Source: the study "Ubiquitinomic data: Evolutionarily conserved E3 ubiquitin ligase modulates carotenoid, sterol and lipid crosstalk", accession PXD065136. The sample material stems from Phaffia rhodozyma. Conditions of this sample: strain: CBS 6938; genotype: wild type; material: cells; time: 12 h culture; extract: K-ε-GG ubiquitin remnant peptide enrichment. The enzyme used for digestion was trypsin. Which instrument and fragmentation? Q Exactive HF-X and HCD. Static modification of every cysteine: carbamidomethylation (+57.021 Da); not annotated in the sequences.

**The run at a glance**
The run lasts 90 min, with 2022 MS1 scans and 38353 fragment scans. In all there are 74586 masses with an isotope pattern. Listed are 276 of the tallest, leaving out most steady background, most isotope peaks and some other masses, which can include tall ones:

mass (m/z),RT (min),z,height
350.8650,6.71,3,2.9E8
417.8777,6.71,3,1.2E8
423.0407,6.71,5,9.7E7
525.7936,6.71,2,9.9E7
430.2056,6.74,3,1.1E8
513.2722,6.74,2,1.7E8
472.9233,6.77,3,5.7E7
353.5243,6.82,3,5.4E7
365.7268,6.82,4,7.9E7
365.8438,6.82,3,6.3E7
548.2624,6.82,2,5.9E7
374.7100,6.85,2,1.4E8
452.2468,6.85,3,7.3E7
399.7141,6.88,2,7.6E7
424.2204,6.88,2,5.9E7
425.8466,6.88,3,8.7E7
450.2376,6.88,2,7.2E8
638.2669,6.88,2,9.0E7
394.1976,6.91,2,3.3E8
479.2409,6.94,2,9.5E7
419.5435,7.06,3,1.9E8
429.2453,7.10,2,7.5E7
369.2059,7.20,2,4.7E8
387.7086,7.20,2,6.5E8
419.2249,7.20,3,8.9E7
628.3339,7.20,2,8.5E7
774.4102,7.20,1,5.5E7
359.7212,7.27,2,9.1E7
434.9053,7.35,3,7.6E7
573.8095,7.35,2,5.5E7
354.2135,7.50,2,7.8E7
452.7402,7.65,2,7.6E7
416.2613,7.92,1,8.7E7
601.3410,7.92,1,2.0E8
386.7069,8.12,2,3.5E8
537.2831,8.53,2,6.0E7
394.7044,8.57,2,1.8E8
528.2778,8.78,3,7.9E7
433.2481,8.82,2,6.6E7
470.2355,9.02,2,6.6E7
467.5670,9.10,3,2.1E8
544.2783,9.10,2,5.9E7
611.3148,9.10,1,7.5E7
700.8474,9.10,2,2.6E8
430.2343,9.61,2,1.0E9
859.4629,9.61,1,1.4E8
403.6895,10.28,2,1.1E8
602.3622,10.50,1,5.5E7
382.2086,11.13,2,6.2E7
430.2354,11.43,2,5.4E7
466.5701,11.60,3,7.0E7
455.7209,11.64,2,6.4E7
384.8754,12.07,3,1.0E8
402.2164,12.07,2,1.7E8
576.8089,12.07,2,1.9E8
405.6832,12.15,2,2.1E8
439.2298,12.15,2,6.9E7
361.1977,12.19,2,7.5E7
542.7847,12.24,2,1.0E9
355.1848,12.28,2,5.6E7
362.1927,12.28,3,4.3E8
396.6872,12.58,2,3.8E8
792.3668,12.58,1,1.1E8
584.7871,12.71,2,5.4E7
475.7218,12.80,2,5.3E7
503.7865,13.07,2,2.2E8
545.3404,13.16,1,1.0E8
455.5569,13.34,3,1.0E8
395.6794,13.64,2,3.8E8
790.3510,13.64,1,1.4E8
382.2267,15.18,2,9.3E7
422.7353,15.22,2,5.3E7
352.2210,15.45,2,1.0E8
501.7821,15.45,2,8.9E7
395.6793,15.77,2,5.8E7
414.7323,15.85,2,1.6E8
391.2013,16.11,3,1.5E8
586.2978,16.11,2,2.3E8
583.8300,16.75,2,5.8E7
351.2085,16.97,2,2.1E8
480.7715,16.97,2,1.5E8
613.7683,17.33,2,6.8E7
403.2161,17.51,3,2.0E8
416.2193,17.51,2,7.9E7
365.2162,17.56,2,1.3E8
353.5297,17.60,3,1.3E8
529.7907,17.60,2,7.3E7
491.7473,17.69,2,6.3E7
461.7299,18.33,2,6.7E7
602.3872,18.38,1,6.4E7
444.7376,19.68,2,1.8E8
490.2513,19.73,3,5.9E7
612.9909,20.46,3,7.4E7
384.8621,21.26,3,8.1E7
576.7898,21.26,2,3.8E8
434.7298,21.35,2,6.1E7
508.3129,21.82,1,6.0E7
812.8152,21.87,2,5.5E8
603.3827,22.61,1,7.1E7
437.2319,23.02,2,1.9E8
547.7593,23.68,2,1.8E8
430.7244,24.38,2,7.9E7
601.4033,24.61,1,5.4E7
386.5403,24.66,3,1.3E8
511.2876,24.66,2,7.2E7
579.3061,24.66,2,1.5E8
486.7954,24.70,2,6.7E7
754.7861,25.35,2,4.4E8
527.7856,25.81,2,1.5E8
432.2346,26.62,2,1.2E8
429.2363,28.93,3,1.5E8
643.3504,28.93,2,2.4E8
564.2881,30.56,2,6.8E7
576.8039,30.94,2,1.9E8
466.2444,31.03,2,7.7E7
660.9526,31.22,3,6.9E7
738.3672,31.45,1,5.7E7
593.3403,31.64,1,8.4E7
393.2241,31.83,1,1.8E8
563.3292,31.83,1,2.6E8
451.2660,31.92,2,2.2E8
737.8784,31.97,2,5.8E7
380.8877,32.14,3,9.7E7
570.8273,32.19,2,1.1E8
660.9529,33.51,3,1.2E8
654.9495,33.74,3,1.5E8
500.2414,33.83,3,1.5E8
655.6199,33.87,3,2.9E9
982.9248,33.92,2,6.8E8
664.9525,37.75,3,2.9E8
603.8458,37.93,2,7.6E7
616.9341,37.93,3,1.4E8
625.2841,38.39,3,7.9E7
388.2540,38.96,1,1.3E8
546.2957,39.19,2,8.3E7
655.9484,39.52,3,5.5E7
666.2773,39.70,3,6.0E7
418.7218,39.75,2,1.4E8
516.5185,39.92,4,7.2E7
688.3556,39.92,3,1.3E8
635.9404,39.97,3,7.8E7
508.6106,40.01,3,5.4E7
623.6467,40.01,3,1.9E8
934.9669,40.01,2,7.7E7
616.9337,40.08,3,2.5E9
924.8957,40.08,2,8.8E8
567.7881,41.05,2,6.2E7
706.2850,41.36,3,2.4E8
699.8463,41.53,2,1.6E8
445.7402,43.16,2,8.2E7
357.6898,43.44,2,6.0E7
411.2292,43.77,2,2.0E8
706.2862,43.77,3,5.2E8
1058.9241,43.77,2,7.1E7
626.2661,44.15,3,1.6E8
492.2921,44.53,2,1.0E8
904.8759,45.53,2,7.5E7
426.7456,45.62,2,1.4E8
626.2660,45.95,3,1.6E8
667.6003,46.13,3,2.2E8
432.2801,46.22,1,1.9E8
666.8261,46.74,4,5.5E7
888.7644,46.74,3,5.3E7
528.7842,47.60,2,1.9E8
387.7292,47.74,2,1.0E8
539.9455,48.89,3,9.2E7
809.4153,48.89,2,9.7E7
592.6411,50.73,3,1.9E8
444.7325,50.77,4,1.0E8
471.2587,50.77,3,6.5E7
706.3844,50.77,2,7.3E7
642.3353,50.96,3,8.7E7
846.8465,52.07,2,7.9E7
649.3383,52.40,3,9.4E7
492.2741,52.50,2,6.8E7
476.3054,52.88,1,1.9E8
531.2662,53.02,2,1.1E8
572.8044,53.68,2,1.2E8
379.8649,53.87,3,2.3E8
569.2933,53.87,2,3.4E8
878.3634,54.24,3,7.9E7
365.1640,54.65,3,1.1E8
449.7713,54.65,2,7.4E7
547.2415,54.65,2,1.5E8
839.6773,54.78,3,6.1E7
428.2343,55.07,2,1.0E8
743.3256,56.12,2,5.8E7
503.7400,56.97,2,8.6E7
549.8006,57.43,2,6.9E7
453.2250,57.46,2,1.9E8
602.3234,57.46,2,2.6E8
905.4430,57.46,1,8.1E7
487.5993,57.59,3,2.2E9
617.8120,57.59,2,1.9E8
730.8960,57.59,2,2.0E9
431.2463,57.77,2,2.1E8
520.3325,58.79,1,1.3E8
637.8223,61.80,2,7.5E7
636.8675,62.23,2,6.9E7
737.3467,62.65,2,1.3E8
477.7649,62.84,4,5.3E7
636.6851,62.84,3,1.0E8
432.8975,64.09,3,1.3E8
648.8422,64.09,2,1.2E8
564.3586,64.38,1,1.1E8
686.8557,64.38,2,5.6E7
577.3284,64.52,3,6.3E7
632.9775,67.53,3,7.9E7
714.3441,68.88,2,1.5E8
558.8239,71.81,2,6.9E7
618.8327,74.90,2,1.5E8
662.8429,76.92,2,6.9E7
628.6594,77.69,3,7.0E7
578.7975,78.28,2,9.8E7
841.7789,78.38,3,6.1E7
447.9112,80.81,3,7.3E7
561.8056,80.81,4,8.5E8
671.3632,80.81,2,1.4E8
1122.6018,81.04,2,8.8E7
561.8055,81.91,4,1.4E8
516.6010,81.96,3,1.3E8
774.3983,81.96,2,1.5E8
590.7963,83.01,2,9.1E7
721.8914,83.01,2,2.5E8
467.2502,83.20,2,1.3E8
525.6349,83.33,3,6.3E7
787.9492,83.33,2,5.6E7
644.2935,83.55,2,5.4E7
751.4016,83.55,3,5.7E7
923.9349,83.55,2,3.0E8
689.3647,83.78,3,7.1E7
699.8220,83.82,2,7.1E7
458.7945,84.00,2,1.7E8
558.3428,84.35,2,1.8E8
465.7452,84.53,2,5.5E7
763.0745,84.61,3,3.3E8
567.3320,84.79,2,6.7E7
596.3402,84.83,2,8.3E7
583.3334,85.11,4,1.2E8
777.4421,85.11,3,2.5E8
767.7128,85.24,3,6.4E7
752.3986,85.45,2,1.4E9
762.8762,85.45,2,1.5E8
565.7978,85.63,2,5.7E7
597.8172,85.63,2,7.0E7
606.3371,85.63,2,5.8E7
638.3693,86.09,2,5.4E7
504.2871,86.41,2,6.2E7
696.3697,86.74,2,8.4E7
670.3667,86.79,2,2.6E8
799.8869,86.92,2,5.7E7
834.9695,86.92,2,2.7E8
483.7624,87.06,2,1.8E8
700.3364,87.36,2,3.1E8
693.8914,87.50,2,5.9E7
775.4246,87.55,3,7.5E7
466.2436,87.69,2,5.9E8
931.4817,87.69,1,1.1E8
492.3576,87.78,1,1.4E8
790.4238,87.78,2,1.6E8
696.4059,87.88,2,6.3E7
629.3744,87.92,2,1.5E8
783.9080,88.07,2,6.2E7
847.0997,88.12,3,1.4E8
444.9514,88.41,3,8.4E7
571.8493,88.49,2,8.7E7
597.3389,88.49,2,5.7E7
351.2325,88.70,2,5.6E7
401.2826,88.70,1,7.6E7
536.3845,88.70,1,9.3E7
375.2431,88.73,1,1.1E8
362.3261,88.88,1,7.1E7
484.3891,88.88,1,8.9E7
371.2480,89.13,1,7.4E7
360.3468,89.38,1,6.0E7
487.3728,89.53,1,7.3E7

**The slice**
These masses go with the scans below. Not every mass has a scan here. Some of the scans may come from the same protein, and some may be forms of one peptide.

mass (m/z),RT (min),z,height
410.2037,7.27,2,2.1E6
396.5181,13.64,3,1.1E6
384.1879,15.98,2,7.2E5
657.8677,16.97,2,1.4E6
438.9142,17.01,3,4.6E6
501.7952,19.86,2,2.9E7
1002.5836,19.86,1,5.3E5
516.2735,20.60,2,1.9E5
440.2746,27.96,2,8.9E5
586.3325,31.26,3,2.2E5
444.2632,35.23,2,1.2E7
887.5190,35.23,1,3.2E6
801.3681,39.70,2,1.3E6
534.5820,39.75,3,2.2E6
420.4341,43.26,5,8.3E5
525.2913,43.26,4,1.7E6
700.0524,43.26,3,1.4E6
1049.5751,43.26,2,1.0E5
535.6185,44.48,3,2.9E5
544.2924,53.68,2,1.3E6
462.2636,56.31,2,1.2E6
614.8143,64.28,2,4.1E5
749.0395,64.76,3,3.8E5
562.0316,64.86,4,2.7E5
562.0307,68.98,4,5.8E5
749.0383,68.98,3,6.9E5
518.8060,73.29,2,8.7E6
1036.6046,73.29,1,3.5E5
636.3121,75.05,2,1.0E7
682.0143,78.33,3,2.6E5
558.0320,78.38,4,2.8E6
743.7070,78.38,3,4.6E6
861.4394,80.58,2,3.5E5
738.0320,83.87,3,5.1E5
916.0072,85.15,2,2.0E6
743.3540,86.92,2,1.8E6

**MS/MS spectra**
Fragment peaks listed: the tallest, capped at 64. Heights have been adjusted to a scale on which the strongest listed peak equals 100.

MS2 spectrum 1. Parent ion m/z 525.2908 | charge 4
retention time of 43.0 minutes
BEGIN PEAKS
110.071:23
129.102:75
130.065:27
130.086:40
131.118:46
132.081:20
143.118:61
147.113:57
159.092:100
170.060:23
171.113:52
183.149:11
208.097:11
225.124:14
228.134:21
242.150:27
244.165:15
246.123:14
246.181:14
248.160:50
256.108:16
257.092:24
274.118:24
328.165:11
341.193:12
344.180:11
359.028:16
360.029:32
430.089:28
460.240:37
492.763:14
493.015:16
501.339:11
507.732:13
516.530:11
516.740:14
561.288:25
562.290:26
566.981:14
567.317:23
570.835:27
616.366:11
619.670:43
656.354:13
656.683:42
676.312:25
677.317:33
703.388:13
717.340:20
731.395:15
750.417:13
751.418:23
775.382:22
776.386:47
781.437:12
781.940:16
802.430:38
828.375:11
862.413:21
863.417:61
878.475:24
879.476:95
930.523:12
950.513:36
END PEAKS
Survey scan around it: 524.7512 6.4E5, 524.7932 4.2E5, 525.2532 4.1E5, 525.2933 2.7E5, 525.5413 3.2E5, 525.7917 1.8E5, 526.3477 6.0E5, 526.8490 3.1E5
Candidates, best first:
- LQGTHGVHGAPLKADDIAAVK (99%)
Source protein: Transketolase (A0A0F7SRS6, Phaffia rhodozyma)
Assigned peaks:
110.071 → immonium H
129.102 → y1-H2O
130.086 → y1-NH3
147.113 → y1
225.124 → b2-NH3
242.150 → b2
246.181 → y2
501.339 → y5
566.981 → y17+++
567.317 → y17+++ isotope
570.835 → y11++
616.366 → y6
619.670 → y19+++
703.388 → y14++
731.395 → y7
781.437 → y16++
781.940 → y16++ isotope
802.430 → y8
930.523 → y9
Another precursor seems to contribute: WSVDTPDTK [z=2] - y2 248.160, b2 274.118, y4 460.240, y5 561.288, y6 676.312, y7 775.382, y8 862.413

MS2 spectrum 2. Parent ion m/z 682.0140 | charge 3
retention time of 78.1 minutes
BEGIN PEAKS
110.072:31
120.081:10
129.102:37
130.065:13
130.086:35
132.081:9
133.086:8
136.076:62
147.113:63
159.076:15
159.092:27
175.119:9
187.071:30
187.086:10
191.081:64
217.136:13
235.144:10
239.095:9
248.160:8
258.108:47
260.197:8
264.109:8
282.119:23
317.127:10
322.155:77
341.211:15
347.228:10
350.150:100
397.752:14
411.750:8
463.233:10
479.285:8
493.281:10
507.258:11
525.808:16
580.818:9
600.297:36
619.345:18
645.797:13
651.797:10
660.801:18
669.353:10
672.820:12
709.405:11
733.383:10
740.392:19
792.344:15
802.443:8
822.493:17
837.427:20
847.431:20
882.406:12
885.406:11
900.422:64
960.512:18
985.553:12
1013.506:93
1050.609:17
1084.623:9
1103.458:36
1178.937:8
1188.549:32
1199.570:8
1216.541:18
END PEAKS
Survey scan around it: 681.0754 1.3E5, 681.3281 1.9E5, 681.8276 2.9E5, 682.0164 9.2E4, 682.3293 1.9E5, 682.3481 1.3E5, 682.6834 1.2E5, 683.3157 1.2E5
Candidates, best first:
- SGHPGAPMGMAPVAHVLWTK (80%)
- none of these (20%)
Source protein: Transketolase (A0A0F7SRS6, Phaffia rhodozyma), if the peptide is right
Assigned peaks:
110.072 → immonium H
129.102 → y1-H2O
130.086 → y1-NH3
147.113 → y1
159.092 → immonium W
248.160 → y2
264.109 → b3-H2O
282.119 → b3
525.808 → y9++
792.344 → b9
1050.609 → y9

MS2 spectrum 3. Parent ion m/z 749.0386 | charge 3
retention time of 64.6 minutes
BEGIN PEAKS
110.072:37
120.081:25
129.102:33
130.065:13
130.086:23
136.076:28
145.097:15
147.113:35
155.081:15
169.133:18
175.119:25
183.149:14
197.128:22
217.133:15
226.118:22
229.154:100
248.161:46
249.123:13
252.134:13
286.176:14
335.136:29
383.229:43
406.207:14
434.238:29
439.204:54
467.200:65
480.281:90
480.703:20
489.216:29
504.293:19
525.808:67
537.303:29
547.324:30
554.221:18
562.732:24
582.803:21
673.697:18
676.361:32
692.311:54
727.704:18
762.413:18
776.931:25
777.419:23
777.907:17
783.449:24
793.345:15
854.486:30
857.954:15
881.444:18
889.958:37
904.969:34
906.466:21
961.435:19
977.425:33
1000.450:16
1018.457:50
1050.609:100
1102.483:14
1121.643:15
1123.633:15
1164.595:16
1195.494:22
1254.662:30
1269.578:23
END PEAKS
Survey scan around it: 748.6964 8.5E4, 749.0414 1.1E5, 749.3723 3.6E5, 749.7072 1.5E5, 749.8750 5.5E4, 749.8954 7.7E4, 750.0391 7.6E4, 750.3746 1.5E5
Candidates, best first:
- ANSGHPGAPMGM(ox)APVAHVLWTK (95%)
Source protein: Transketolase (A0A0F7SRS6, Phaffia rhodozyma)
Assigned peaks:
110.072 → immonium H
129.102 → y1-H2O
130.086 → y1-NH3
147.113 → y1
155.081 → internal PG
169.133 → internal PV-CO
197.128 → internal PV
226.118 → internal PGA
248.161 → y2
434.238 → y3
439.204 → a5
467.200 → b5
480.703 → b11-NH3++
489.216 → b11++
504.293 → internal PVAHV
525.808 → y9++
547.324 → y4
554.221 → b12-NH3++
562.732 → b12++
692.311 → b8
727.704 → precursor-CH4SO+++
783.449 → y6
854.486 → y7
857.954 → y17-CH4SO++
881.444 → y17-NH3++
889.958 → y17++
977.425 → b11
1050.609 → y9
1121.643 → y10
1195.494 → b13

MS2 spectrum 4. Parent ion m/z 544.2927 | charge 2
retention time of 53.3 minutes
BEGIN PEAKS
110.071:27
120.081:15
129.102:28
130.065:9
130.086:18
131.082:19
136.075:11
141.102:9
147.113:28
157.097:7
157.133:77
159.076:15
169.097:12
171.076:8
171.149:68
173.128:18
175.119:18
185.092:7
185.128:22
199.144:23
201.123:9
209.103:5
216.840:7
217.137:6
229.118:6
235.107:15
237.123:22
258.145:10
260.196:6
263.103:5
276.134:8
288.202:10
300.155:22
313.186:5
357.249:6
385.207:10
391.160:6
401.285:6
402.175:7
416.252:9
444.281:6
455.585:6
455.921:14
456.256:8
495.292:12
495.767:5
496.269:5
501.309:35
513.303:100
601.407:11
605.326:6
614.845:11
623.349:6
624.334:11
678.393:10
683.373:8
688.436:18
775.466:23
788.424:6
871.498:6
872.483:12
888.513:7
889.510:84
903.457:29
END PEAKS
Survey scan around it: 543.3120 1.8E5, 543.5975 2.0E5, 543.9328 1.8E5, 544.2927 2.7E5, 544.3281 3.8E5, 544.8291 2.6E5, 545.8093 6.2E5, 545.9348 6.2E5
Candidates, best first:
- AIDFQPPATK (99%)
Source protein: Transketolase (A0A0F7SRS6, Phaffia rhodozyma)
Assigned peaks:
120.081 → immonium F
129.102 → y1-H2O
130.086 → y1-NH3
147.113 → y1
157.133 → a2
185.128 → b2
300.155 → b3
391.160 → internal DFQ
416.252 → y4
495.292 → y5-H2O
513.303 → y5
623.349 → y6-H2O
624.334 → y6-NH3
788.424 → y7
903.457 → y8
Another precursor seems to contribute: VVNSSSIILR [z=2] - y1 175.119, b2 199.144, y2 288.202, b3 313.186, y3 401.285, y5 601.407, y6 688.436, y7 775.466, y8 889.510

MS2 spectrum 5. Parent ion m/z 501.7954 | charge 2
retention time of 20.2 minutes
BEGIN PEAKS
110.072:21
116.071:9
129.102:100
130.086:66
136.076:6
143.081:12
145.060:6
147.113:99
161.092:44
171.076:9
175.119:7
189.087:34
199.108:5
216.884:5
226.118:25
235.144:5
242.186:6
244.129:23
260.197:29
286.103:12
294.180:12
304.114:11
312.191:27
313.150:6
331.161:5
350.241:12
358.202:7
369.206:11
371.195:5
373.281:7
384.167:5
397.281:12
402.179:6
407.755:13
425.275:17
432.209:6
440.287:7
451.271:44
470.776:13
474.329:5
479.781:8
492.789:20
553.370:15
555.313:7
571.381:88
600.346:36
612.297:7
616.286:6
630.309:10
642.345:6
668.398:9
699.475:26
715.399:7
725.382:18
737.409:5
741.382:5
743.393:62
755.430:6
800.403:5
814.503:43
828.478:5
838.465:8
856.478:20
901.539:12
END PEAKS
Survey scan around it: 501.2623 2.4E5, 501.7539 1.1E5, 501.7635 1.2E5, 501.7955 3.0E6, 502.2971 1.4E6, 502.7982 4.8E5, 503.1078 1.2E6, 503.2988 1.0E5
Candidates, best first:
- TSDKPTLIK (99%)
Source protein: Transketolase (A0A0F7SRS6, Phaffia rhodozyma)
Assigned peaks:
129.102 → y1-H2O
130.086 → y1-NH3
147.113 → y1
161.092 → a2
171.076 → b2-H2O
189.087 → b2
199.108 → internal PT
242.186 → y2-H2O
244.129 → internal DK
260.197 → y2
286.103 → b3-H2O
294.180 → internal PTL-H2O
304.114 → b3
312.191 → internal PTL
313.150 → internal SDK-H2O
331.161 → internal SDK
350.241 → y6++
373.281 → y3
407.755 → y7++
425.275 → internal PTLI
432.209 → b4
440.287 → internal KPTL
451.271 → y8++
474.329 → y4
492.789 → precursor-H2O++
553.370 → y5-H2O
571.381 → y5
612.297 → b6-H2O
630.309 → b6
699.475 → y6
715.399 → a7
725.382 → b7-H2O
743.393 → b7
814.503 → y7
828.478 → a8
838.465 → b8-H2O
856.478 → b8
901.539 → y8

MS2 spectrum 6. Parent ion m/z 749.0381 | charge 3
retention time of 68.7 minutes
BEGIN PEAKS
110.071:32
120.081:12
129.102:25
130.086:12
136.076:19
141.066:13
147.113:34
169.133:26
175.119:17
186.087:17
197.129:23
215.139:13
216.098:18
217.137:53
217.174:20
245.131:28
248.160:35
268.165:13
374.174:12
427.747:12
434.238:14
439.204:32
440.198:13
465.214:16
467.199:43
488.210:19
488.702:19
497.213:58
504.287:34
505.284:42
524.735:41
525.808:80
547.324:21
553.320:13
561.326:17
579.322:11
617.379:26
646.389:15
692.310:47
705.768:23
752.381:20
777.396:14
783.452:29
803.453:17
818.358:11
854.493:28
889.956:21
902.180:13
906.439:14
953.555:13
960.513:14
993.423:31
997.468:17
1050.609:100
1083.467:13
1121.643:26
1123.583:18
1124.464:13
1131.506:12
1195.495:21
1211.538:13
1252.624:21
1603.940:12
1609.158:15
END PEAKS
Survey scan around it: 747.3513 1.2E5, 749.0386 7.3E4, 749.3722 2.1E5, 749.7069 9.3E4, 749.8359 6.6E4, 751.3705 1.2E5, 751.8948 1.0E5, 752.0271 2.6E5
Same precursor as scan 3, but 4 min later. A modification may sit on another residue here, which would move the fragments between the two sites. The peaks in common include scan 3's y3, y4, y6, y7, y9, y9++, y10 and y17++.
Candidates, best first:
- ANSGHPGAPM(ox)GMAPVAHVLWTK (98%)
Source protein: Transketolase (A0A0F7SRS6, Phaffia rhodozyma)
Assigned peaks:
110.071 → immonium H
129.102 → y1-H2O
130.086 → y1-NH3
147.113 → y1
169.133 → internal PV-CO
186.087 → b2
197.129 → internal PV
248.160 → y2
268.165 → internal APV
427.747 → y7++
434.238 → y3
439.204 → a5
467.199 → b5
488.210 → b11-H2O++
488.702 → b11-NH3++
497.213 → b11++
525.808 → y9++
547.324 → y4
561.326 → y10++
617.379 → internal PVAHVL
646.389 → y5
692.310 → b8
777.396 → y14++
783.452 → y6
854.493 → y7
889.956 → y17++
906.439 → b19++
953.555 → y8
993.423 → b11
1050.609 → y9
1121.643 → y10
1124.464 → b12
1195.495 → b13

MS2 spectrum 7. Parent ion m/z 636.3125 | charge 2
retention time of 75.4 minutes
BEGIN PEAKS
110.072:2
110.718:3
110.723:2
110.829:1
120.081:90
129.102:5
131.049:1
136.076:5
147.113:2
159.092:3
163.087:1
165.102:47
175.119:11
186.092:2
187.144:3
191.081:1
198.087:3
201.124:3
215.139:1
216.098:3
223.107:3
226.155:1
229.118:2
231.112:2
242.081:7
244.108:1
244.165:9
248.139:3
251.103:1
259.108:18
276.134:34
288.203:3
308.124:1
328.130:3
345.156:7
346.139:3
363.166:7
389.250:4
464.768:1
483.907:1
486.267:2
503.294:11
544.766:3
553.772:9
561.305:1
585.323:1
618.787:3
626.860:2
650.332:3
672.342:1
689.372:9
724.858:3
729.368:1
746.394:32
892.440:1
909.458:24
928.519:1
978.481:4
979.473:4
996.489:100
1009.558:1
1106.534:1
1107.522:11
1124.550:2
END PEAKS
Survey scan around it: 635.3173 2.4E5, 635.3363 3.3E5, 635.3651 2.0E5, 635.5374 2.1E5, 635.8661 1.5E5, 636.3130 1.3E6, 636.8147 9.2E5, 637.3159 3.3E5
Candidates, best first:
- FQSYGWNTLR (99%)
Source protein: Transketolase (A0A0F7SRS6, Phaffia rhodozyma)
Assigned peaks:
120.081 → immonium F
136.076 → immonium Y
159.092 → immonium W
175.119 → y1
187.144 → internal TL-CO
198.087 → internal QS-H2O
215.139 → internal TL
216.098 → internal QS
223.107 → internal SY-CO
244.108 → internal GW
248.139 → a2
251.103 → internal SY
259.108 → b2-NH3
276.134 → b2
288.203 → y2
308.124 → internal SYG
345.156 → b3-H2O
346.139 → b3-NH3
363.166 → b3
389.250 → y3
486.267 → y4-NH3
503.294 → y4
553.772 → y9-H2O++
672.342 → y5-NH3
689.372 → y5
729.368 → y6-NH3
746.394 → y6
909.458 → y7
978.481 → y8-H2O
996.489 → y8
1106.534 → y9-H2O
1107.522 → y9-NH3
1124.550 → y9

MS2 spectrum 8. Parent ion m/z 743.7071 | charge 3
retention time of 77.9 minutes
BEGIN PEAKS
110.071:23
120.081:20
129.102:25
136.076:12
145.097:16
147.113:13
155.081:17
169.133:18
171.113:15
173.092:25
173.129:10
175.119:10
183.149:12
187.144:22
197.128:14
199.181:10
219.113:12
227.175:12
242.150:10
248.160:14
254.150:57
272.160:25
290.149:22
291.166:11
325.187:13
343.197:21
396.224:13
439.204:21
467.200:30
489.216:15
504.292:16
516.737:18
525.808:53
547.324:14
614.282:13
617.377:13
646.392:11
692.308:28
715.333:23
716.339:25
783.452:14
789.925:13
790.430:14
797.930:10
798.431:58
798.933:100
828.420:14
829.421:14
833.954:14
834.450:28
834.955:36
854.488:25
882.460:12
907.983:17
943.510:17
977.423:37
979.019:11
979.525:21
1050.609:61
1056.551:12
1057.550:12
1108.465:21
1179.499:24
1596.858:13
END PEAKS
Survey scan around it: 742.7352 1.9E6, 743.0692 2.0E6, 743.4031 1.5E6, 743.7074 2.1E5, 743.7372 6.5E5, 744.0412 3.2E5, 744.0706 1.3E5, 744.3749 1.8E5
Compared with scan 6, the neutral mass is about 15.99 Da lighter. The peaks in common include scan 6's y1, y2, y4, y5, y6, y7, y9 and y9++. Moved by the same mass, divided by the ion's charge: scan 6's b11 to 977.423, b11++ to 489.216, b12 to 1108.465, b13 to 1179.499.
Candidates, best first:
- ANSGHPGAPMGMAPVAHVLWTK (99%)
Source protein: Transketolase (A0A0F7SRS6, Phaffia rhodozyma)
Assigned peaks:
110.071 → immonium H
129.102 → y1-H2O
147.113 → y1
248.160 → y2
439.204 → a5
467.200 → b5
489.216 → b11++
504.292 → internal PVAHV
525.808 → y9++
547.324 → y4
617.377 → internal PVAHVL
646.392 → y5
692.308 → b8
783.452 → y6
854.488 → y7
977.423 → b11
1050.609 → y9
1108.465 → b12
1179.499 → b13

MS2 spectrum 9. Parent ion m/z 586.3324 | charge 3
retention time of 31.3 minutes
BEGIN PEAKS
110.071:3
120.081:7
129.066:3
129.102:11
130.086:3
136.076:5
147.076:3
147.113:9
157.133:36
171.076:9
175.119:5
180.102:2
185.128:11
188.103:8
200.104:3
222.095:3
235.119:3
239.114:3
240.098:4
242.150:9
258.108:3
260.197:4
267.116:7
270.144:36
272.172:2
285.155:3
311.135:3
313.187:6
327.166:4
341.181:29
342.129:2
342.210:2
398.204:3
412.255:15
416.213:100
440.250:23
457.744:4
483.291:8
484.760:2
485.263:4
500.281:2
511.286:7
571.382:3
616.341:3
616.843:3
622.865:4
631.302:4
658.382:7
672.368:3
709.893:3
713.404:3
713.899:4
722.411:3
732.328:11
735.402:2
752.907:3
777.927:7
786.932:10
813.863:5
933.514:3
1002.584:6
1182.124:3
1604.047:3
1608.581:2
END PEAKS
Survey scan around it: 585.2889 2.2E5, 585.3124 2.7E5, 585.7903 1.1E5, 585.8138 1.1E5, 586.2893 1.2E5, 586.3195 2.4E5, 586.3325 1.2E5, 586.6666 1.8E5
Against scan 5, this peptide measures about 754.40 Da heavier. Shared peaks include scan 5's y1, y2 and y5.
Candidates, best first:
- AIEQAK(gg)TSDKPTLIK (95%)
- AIEQAKTSDK(gg)PTLIK (5%)
Source protein: Transketolase (A0A0F7SRS6, Phaffia rhodozyma)
Assigned peaks, assuming the first:
129.102 → y1-H2O
130.086 → y1-NH3
147.113 → y1
157.133 → a2
185.128 → b2
260.197 → y2
341.181 → internal DKP
571.382 → y5
622.865 → y10++
658.382 → y11++
713.404 → y12-H2O++
713.899 → y12-NH3++
722.411 → y12++
777.927 → y13-H2O++
786.932 → y13++
1002.584 → y9

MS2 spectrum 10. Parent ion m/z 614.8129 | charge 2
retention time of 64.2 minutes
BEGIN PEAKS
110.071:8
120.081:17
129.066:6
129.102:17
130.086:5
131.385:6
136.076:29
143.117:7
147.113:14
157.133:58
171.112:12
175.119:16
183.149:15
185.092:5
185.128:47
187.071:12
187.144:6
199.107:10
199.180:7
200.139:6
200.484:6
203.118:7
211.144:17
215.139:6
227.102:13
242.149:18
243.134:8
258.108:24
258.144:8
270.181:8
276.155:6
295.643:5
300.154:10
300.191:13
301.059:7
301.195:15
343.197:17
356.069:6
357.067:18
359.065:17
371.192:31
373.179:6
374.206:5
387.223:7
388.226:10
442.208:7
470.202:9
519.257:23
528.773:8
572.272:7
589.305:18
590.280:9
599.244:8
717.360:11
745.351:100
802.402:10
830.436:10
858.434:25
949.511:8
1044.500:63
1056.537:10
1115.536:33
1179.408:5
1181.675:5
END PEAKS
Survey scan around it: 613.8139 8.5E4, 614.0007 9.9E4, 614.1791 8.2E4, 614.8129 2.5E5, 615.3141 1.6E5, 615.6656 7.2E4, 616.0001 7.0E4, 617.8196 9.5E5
Candidates, best first:
- IAGELPEGWEK (99%)
Source protein: Transketolase (A0A0F7SRS6, Phaffia rhodozyma)
Assigned peaks:
129.066 → internal AG
129.102 → y1-H2O
130.086 → y1-NH3
147.113 → y1
157.133 → a2
183.149 → internal LP-CO
185.128 → b2
187.071 → internal GE
199.107 → internal PE-CO
211.144 → internal LP
215.139 → internal EL-CO
227.102 → internal PE
242.149 → b3
243.134 → internal EL
258.108 → internal AGE
258.144 → y2-H2O
276.155 → y2
300.154 → internal GEL
343.197 → a4
371.192 → b4
373.179 → y6++
470.202 → internal PEGW
519.257 → y4
599.244 → internal PEGWE
745.351 → y6
858.434 → y7
1044.500 → y9
1115.536 → y10

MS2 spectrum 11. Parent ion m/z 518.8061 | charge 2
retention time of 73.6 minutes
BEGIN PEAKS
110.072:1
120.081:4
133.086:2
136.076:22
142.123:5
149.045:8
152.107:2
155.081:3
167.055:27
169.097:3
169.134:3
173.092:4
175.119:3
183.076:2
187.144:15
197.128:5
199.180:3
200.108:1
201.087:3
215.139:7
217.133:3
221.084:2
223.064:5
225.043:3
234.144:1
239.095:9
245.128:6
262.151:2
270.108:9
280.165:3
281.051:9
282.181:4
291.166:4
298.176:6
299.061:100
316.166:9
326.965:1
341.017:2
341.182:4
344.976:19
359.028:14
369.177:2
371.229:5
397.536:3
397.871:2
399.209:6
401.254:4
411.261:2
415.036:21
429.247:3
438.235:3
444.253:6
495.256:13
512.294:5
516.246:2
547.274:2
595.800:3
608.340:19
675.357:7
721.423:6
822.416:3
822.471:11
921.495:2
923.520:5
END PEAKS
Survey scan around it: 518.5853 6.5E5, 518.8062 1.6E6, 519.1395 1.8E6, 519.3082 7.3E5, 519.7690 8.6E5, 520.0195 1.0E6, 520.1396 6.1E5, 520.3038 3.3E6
Candidates, best first:
- LTTIIGFGSK (99%)
Source protein: Transketolase (A0A0F7SRS6, Phaffia rhodozyma)
Assigned peaks:
120.081 → immonium F
187.144 → a2
197.128 → b2-H2O
215.139 → b2
234.144 → y2
291.166 → y3
298.176 → b3-H2O
411.261 → b4-H2O
438.235 → y4
495.256 → y5
608.340 → y6
721.423 → y7
822.471 → y8
923.520 → y9

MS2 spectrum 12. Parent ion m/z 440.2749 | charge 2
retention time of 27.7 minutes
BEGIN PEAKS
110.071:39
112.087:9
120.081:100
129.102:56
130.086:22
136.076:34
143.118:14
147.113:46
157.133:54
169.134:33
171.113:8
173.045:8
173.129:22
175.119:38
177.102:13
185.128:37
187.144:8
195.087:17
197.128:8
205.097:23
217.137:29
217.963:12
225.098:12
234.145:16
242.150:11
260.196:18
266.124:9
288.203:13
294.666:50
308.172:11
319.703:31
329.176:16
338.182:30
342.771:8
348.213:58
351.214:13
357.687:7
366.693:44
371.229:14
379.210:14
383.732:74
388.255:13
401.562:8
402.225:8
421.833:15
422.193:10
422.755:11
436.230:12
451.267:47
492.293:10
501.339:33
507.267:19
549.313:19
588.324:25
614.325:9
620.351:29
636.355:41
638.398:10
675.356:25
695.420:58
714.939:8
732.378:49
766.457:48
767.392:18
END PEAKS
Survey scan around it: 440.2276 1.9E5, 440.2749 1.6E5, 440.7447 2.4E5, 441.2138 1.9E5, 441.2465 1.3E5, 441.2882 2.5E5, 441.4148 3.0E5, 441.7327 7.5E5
Candidates, best first:
- LAGHLQLK (99%)
Source protein: Transketolase (A0A0F7SRS6, Phaffia rhodozyma)
Assigned peaks:
110.071 → immonium H
129.102 → y1-H2O
130.086 → y1-NH3
147.113 → y1
157.133 → a2
185.128 → b2
242.150 → b3
260.196 → y2
266.124 → internal AGH
308.172 → internal GHL
319.703 → y5++
348.213 → y6++
351.214 → a4
371.229 → y3-NH3
379.210 → b4
383.732 → y7++
388.255 → y3
436.230 → internal GHLQ
492.293 → b5
501.339 → y4
620.351 → b6
638.398 → y5
695.420 → y6
766.457 → y7

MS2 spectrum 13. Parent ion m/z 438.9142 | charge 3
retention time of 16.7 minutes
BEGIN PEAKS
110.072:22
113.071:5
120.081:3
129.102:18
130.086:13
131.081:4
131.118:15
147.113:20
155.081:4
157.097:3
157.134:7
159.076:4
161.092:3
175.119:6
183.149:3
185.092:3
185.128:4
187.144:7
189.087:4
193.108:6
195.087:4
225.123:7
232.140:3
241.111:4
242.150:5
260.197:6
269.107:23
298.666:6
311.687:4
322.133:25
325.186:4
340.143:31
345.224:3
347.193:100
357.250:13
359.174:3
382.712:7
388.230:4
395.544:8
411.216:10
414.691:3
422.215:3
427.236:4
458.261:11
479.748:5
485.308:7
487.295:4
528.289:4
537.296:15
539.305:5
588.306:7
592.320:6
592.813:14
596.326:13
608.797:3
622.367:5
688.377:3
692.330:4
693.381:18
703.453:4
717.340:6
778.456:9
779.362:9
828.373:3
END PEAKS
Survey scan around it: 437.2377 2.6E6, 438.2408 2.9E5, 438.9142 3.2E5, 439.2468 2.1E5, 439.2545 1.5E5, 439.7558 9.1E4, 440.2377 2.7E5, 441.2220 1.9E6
Relative to scan 1, the neutral mass is about 783.41 Da lighter. Recurring here: that scan's b2 and y1. Shifted by that mass, divided by the ion's charge: that scan's y14++ to 311.687 (y6++ here).
Candidates, best first:
- LQGTHGVHGAPLK (99%)
Source protein: Transketolase (A0A0F7SRS6, Phaffia rhodozyma)
Assigned peaks:
110.072 → immonium H
129.102 → y1-H2O
130.086 → y1-NH3
131.081 → internal GT-CO
147.113 → y1
157.097 → internal GV
159.076 → internal GT
195.087 → internal HG
225.123 → b2-NH3
242.150 → b2
260.197 → y2
311.687 → y6++
357.250 → y3
458.261 → y9++
479.748 → b10++
485.308 → y5
528.289 → y11-H2O++
537.296 → y11++
592.320 → y12-H2O++
592.813 → y12-NH3++
622.367 → y6
778.456 → y8

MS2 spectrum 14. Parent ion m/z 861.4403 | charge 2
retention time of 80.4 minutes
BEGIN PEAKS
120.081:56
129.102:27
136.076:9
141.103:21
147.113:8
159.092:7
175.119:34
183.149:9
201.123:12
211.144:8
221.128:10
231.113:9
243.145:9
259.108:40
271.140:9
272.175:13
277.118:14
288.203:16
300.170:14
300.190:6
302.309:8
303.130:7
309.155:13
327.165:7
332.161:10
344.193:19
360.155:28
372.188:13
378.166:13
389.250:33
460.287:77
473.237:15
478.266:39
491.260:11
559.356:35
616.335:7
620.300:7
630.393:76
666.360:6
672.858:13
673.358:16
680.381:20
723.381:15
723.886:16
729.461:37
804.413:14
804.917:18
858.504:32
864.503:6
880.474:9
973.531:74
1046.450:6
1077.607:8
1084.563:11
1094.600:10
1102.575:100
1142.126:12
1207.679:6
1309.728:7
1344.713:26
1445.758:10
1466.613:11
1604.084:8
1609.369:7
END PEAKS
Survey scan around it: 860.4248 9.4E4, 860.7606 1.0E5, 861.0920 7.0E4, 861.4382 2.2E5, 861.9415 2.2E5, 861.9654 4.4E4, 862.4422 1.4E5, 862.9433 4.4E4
Candidates, best first:
- (ac)-SFTK(gg)EDEVAVATIR (99%)
Source protein: Transketolase (A0A0F7SRS6, Phaffia rhodozyma)
Assigned peaks:
120.081 → immonium F
175.119 → y1
259.108 → b2-H2O
277.118 → b2
288.203 → y2
344.193 → internal TK(gg)
360.155 → b3-H2O
372.188 → internal K(gg)E
378.166 → b3
389.250 → y3
460.287 → y4
473.237 → internal TK(gg)E
478.266 → y9-H2O++
491.260 → internal FTK(gg)
559.356 → y5
620.300 → b4
630.393 → y6
672.858 → y11++
673.358 → y11++ isotope
723.381 → y12++
723.886 → y12++ isotope
729.461 → y7
858.504 → y8
973.531 → y9
1084.563 → y10-H2O
1102.575 → y10
1344.713 → y11
1445.758 → y12

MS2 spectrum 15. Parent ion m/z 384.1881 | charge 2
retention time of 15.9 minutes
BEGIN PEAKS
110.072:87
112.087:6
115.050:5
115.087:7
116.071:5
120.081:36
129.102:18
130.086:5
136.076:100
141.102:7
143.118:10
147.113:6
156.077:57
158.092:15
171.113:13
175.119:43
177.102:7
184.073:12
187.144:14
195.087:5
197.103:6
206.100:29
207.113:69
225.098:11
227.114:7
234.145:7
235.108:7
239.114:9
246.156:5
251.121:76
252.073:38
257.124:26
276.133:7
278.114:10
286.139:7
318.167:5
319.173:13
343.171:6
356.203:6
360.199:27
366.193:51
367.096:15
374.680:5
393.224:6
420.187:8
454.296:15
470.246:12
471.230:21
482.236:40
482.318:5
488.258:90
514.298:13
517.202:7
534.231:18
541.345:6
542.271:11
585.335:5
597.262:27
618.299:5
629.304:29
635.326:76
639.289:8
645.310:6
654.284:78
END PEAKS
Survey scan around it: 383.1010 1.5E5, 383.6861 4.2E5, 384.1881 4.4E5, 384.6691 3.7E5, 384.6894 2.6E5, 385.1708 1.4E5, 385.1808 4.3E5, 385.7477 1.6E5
Candidates, best first:
- LGDYSGR (99%)
Source protein: Transketolase (A0A0F7SRS6, Phaffia rhodozyma)
Assigned peaks:
112.087 → immonium R-NH3
136.076 → immonium Y
143.118 → a2
158.092 → y1-NH3
171.113 → b2
175.119 → y1
286.139 → b3
319.173 → y3
482.236 → y4
597.262 → y5
654.284 → y6

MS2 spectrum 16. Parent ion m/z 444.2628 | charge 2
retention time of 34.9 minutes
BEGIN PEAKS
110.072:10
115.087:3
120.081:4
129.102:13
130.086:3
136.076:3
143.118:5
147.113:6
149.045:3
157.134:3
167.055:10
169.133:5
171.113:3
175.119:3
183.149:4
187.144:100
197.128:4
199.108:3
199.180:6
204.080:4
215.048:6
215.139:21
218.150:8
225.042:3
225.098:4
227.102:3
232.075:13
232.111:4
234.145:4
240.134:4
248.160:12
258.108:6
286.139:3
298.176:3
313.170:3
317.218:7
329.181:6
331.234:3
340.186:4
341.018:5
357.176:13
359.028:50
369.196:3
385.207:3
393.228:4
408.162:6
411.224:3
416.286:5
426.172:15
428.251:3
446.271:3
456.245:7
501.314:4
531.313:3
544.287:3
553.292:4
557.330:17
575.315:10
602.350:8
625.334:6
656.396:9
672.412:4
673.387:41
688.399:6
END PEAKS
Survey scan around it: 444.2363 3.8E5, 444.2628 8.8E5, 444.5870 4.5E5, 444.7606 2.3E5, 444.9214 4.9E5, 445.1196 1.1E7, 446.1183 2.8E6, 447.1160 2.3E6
Candidates, best first:
- TLAADVVAK (99%)
Source protein: Transketolase (A0A0F7SRS6, Phaffia rhodozyma)
Assigned peaks:
129.102 → y1-H2O
130.086 → y1-NH3
147.113 → y1
187.144 → a2
197.128 → b2-H2O
215.139 → b2
218.150 → y2
258.108 → internal AAD
286.139 → internal ADV
317.218 → y3
357.176 → internal AADV
385.207 → internal ADVV
416.286 → y4
531.313 → y5
553.292 → b6-H2O
602.350 → y6
673.387 → y7

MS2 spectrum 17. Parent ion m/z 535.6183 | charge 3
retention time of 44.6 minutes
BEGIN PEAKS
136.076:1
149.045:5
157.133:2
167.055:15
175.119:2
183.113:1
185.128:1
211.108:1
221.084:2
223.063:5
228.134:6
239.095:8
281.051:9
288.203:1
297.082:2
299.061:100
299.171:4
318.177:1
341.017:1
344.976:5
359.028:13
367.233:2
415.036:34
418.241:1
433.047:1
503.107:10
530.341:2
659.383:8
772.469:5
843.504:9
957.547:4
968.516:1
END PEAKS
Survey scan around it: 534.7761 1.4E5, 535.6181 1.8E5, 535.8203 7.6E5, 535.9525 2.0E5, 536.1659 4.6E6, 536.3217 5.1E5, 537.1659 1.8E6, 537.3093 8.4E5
Candidates, best first:
- ALPVYK(gg)AGDSAVGSR (60%)
- none of these (40%)
Source protein: Transketolase (A0A0F7SRS6, Phaffia rhodozyma), if the peptide is right
Assigned peaks:
136.076 → immonium Y
157.133 → a2
175.119 → y1
185.128 → b2
418.241 → y4

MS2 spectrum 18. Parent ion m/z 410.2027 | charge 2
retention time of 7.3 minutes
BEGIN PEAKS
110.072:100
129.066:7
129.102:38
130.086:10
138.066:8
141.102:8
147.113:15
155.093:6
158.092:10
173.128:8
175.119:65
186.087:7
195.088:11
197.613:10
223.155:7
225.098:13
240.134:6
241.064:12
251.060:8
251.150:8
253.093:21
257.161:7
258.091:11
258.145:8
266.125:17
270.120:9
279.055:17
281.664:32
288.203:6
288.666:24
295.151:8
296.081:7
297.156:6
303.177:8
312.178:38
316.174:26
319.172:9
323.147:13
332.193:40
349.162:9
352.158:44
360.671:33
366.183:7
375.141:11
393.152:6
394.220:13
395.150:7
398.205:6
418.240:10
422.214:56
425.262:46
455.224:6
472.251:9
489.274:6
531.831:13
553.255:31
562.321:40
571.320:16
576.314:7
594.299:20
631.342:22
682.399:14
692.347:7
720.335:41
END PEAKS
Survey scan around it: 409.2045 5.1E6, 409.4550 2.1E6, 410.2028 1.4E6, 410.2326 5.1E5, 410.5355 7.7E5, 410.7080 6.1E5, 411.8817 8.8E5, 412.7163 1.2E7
Candidates, best first:
- AGDSAVGSR (90%)
Source protein: Transketolase (A0A0F7SRS6, Phaffia rhodozyma)
Assigned peaks:
129.066 → b2
158.092 → y1-NH3
175.119 → y1
319.172 → y3
418.240 → y4
472.251 → y5-NH3
489.274 → y5
576.314 → y6

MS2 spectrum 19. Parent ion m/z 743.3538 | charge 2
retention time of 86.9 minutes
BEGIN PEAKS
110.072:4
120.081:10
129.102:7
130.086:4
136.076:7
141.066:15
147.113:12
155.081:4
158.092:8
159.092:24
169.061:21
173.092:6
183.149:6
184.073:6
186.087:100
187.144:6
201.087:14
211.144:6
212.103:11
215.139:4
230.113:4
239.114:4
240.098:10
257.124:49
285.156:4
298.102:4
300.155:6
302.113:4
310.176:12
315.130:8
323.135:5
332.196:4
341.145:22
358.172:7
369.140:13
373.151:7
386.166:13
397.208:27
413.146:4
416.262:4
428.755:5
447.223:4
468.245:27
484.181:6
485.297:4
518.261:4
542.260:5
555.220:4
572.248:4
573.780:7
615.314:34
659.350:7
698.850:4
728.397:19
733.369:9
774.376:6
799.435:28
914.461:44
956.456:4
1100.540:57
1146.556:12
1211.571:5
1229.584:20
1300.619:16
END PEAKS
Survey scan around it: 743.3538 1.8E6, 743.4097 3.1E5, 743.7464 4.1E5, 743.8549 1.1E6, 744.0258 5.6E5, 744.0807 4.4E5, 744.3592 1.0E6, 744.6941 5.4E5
Candidates, best first:
- ANAEWDALFASYK (99%)
Source protein: Transketolase (A0A0F7SRS6, Phaffia rhodozyma)
Assigned peaks:
120.081 → immonium F
129.102 → y1-H2O
130.086 → y1-NH3
136.076 → immonium Y
147.113 → y1
158.092 → a2
159.092 → immonium W
169.061 → b2-NH3
173.092 → internal AE-CO
186.087 → b2
201.087 → internal AE
239.114 → b3-H2O
240.098 → b3-NH3
257.124 → b3
300.155 → internal DAL
302.113 → internal WD
310.176 → y2
315.130 → internal NAE
332.196 → internal ALF
358.172 → a4
369.140 → b4-NH3
373.151 → internal WDA
386.166 → b4
397.208 → y3
447.223 → internal DALF
468.245 → y4
542.260 → y9-NH3++
555.220 → b5-NH3
572.248 → b5
615.314 → y5
728.397 → y6
799.435 → y7
914.461 → y8
1100.540 → y9
1211.571 → y10-H2O
1229.584 → y10
1300.619 → y11

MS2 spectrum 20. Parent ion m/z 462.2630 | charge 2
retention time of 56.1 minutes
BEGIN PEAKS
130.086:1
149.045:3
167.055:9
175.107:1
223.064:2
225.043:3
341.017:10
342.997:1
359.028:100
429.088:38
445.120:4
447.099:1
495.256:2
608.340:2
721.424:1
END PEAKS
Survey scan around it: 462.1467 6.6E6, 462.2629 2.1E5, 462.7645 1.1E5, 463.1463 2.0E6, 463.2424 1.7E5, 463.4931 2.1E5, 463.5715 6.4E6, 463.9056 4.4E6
Against scan 11, this peptide measures about 113.09 Da lighter. The peaks in common include scan 11's y5, y6 and y7.
Candidates, best first:
- TTIIGFGSK (90%)
Source protein: Transketolase (A0A0F7SRS6, Phaffia rhodozyma)
Assigned peaks:
130.086 → y1-NH3
175.107 → a2
495.256 → y5
608.340 → y6
721.424 → y7

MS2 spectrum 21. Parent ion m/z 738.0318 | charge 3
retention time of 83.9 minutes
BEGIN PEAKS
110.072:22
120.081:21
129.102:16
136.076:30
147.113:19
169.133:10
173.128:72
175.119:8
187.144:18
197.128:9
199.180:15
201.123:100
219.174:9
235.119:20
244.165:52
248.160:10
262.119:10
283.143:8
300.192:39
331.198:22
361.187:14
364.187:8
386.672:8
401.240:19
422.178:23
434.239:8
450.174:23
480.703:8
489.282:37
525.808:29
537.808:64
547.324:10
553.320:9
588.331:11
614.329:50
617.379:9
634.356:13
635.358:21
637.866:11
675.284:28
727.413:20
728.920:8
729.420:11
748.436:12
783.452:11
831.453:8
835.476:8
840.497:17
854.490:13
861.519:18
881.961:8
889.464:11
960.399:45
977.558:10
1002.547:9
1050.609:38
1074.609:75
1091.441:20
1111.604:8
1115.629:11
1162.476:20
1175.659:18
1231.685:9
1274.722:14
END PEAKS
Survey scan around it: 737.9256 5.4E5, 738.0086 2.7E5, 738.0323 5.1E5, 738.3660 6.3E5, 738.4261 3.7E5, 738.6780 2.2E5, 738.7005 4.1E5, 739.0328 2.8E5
Compared with scan 8, this peptide measures about 17.03 Da lighter. Recurring here: that scan's y1, y2, y4, y6, y7, y9 and y9++. Moved by the same mass, divided by the ion's charge: that scan's b5 to 450.174, b8 to 675.284, b11 to 960.399, b11++ to 480.703, b12 to 1091.441.
Candidates, best first:
- AN(-nh3)SGHPGAPMGMAPVAHVLWTK (70%)
- none of these (30%)
Source protein: Transketolase (A0A0F7SRS6, Phaffia rhodozyma), if the peptide is right
Assigned peaks:
110.072 → immonium H
129.102 → y1-H2O
147.113 → y1
248.160 → y2
386.672 → b9++
422.178 → a5
434.239 → y3
450.174 → b5
480.703 → b11++
525.808 → y9++
547.324 → y4
617.379 → internal PVAHVL
675.284 → b8
783.452 → y6
854.490 → y7
881.961 → y17++
960.399 → b11
1050.609 → y9
1091.441 → b12
1162.476 → b13

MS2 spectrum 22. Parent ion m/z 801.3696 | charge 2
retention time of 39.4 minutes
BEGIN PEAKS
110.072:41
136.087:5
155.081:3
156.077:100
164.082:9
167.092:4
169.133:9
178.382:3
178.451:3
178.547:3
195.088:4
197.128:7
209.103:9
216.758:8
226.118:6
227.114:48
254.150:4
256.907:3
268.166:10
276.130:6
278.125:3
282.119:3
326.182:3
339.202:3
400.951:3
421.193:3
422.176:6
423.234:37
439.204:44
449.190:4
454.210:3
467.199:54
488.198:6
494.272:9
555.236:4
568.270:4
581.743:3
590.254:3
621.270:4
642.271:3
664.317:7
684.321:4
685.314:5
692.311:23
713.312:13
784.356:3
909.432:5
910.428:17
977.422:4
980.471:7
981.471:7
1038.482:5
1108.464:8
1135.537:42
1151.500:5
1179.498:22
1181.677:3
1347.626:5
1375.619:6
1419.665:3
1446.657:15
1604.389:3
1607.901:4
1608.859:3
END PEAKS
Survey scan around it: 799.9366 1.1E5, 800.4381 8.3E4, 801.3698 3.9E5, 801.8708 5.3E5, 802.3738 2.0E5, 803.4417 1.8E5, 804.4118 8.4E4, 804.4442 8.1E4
Against scan 8, this peptide measures about 627.37 Da lighter. The peaks in common include scan 8's b5, b8, b11, b12 and b13. Moved by the same mass: that scan's y6 to 156.077 (y1 here), y7 to 227.114 (y2 here), y9 to 423.234 (y4 here).
Candidates, best first:
- ANSGHPGAPMGMAPVAH (99%)
Source protein: Transketolase (A0A0F7SRS6, Phaffia rhodozyma)
Assigned peaks:
110.072 → immonium H
155.081 → internal PG
156.077 → y1
167.092 → internal GH-CO
169.133 → internal PV-CO
195.088 → internal GH
197.128 → internal PV
209.103 → y2-H2O
226.118 → internal PGA
227.114 → y2
268.166 → internal APV
282.119 → internal SGH
326.182 → y3
339.202 → internal APVA
423.234 → y4
439.204 → a5
449.190 → b5-H2O
454.210 → internal PGAPM
467.199 → b5
488.198 → internal PMGMA
494.272 → y5
568.270 → y12++
581.743 → b13-NH3++
590.254 → b13++
621.270 → b7
664.317 → a8
692.311 → b8
910.428 → y9
977.422 → b11
981.471 → y10
1038.482 → y11
1108.464 → b12
1135.537 → y12
1151.500 → a13
1179.498 → b13
1347.626 → a15
1375.619 → b15
1446.657 → b16

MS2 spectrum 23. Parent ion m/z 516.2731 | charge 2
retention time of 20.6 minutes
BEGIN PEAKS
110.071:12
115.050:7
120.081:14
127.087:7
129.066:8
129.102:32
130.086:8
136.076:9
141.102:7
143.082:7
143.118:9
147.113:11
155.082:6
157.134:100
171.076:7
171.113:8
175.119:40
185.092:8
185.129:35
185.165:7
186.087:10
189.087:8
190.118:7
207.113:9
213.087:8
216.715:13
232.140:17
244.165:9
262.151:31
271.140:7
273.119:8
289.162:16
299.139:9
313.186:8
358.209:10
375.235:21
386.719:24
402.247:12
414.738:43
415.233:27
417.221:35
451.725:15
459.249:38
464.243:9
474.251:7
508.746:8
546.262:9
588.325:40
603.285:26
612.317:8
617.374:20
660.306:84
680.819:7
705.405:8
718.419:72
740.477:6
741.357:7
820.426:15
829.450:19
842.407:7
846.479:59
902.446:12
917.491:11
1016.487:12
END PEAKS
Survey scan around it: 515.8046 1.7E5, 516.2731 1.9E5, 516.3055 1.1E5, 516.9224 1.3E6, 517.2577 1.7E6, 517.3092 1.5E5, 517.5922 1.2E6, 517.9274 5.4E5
Candidates, best first:
- NSK(gg)WINR (90%)
Source protein: Transketolase (A0A0F7SRS6, Phaffia rhodozyma)
Assigned peaks:
175.119 → y1
289.162 → y2
402.247 → y3
459.249 → y6++
588.325 → y4
917.491 → y6

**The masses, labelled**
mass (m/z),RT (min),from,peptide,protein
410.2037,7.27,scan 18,AGDSAVGSR,Transketolase (A0A0F7SRS6)
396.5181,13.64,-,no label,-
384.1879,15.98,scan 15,LGDYSGR,Transketolase (A0A0F7SRS6)
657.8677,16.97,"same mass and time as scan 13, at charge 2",LQGTHGVHGAPLK,Transketolase (A0A0F7SRS6)
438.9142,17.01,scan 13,LQGTHGVHGAPLK,Transketolase (A0A0F7SRS6)
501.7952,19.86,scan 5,TSDKPTLIK,Transketolase (A0A0F7SRS6)
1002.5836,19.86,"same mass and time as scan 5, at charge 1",TSDKPTLIK,Transketolase (A0A0F7SRS6)
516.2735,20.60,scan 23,NSK(gg)WINR,Transketolase (A0A0F7SRS6)
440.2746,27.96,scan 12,LAGHLQLK,Transketolase (A0A0F7SRS6)
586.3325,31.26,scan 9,AIEQAK(gg)TSDKPTLIK (site uncertain),Transketolase (A0A0F7SRS6)
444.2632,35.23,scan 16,TLAADVVAK,Transketolase (A0A0F7SRS6)
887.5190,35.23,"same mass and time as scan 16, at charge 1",TLAADVVAK,Transketolase (A0A0F7SRS6)
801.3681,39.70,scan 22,ANSGHPGAPMGMAPVAH,Transketolase (A0A0F7SRS6)
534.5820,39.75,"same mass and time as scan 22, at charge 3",ANSGHPGAPMGMAPVAH,Transketolase (A0A0F7SRS6)
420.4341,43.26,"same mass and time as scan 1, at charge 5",LQGTHGVHGAPLKADDIAAVK,Transketolase (A0A0F7SRS6)
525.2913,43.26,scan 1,LQGTHGVHGAPLKADDIAAVK,Transketolase (A0A0F7SRS6)
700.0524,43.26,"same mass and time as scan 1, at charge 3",LQGTHGVHGAPLKADDIAAVK,Transketolase (A0A0F7SRS6)
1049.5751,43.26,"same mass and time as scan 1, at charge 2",LQGTHGVHGAPLKADDIAAVK,Transketolase (A0A0F7SRS6)
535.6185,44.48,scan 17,ALPVYK(gg)AGDSAVGSR (uncertain),"Transketolase (A0A0F7SRS6), if the peptide is right"
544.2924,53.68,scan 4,AIDFQPPATK,Transketolase (A0A0F7SRS6)
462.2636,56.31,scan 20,TTIIGFGSK,Transketolase (A0A0F7SRS6)
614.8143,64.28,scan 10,IAGELPEGWEK,Transketolase (A0A0F7SRS6)
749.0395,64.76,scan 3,ANSGHPGAPMGM(ox)APVAHVLWTK,Transketolase (A0A0F7SRS6)
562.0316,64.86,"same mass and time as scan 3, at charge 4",ANSGHPGAPMGM(ox)APVAHVLWTK,Transketolase (A0A0F7SRS6)
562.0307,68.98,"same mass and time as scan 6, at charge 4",ANSGHPGAPM(ox)GMAPVAHVLWTK,Transketolase (A0A0F7SRS6)
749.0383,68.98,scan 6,ANSGHPGAPM(ox)GMAPVAHVLWTK,Transketolase (A0A0F7SRS6)
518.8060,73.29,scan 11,LTTIIGFGSK,Transketolase (A0A0F7SRS6)
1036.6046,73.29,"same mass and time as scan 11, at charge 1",LTTIIGFGSK,Transketolase (A0A0F7SRS6)
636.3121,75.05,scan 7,FQSYGWNTLR,Transketolase (A0A0F7SRS6)
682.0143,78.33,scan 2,SGHPGAPMGMAPVAHVLWTK (uncertain),"Transketolase (A0A0F7SRS6), if the peptide is right"
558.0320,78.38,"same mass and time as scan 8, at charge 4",ANSGHPGAPMGMAPVAHVLWTK,Transketolase (A0A0F7SRS6)
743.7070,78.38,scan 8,ANSGHPGAPMGMAPVAHVLWTK,Transketolase (A0A0F7SRS6)
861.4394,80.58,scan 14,(ac)-SFTK(gg)EDEVAVATIR,Transketolase (A0A0F7SRS6)
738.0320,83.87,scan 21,AN(-nh3)SGHPGAPMGMAPVAHVLWTK (uncertain),"Transketolase (A0A0F7SRS6), if the peptide is right"
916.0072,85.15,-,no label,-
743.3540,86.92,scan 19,ANAEWDALFASYK,Transketolase (A0A0F7SRS6)

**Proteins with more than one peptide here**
- Scans 1, 3, 4, 5, 6, 7, 8, 9, 10, 11, 12, 13, 14, 15, 16, 18, 19, 20, 22 and 23: 18 peptides of Transketolase (A0A0F7SRS6, Phaffia rhodozyma). These scans cover residues 2-46, 54-60, 172-179, 208-217, 231-276, 307-319, 333-343, 350-358 and 393-409 of its 686 residues. Scans 2, 17 and 21 may belong here too.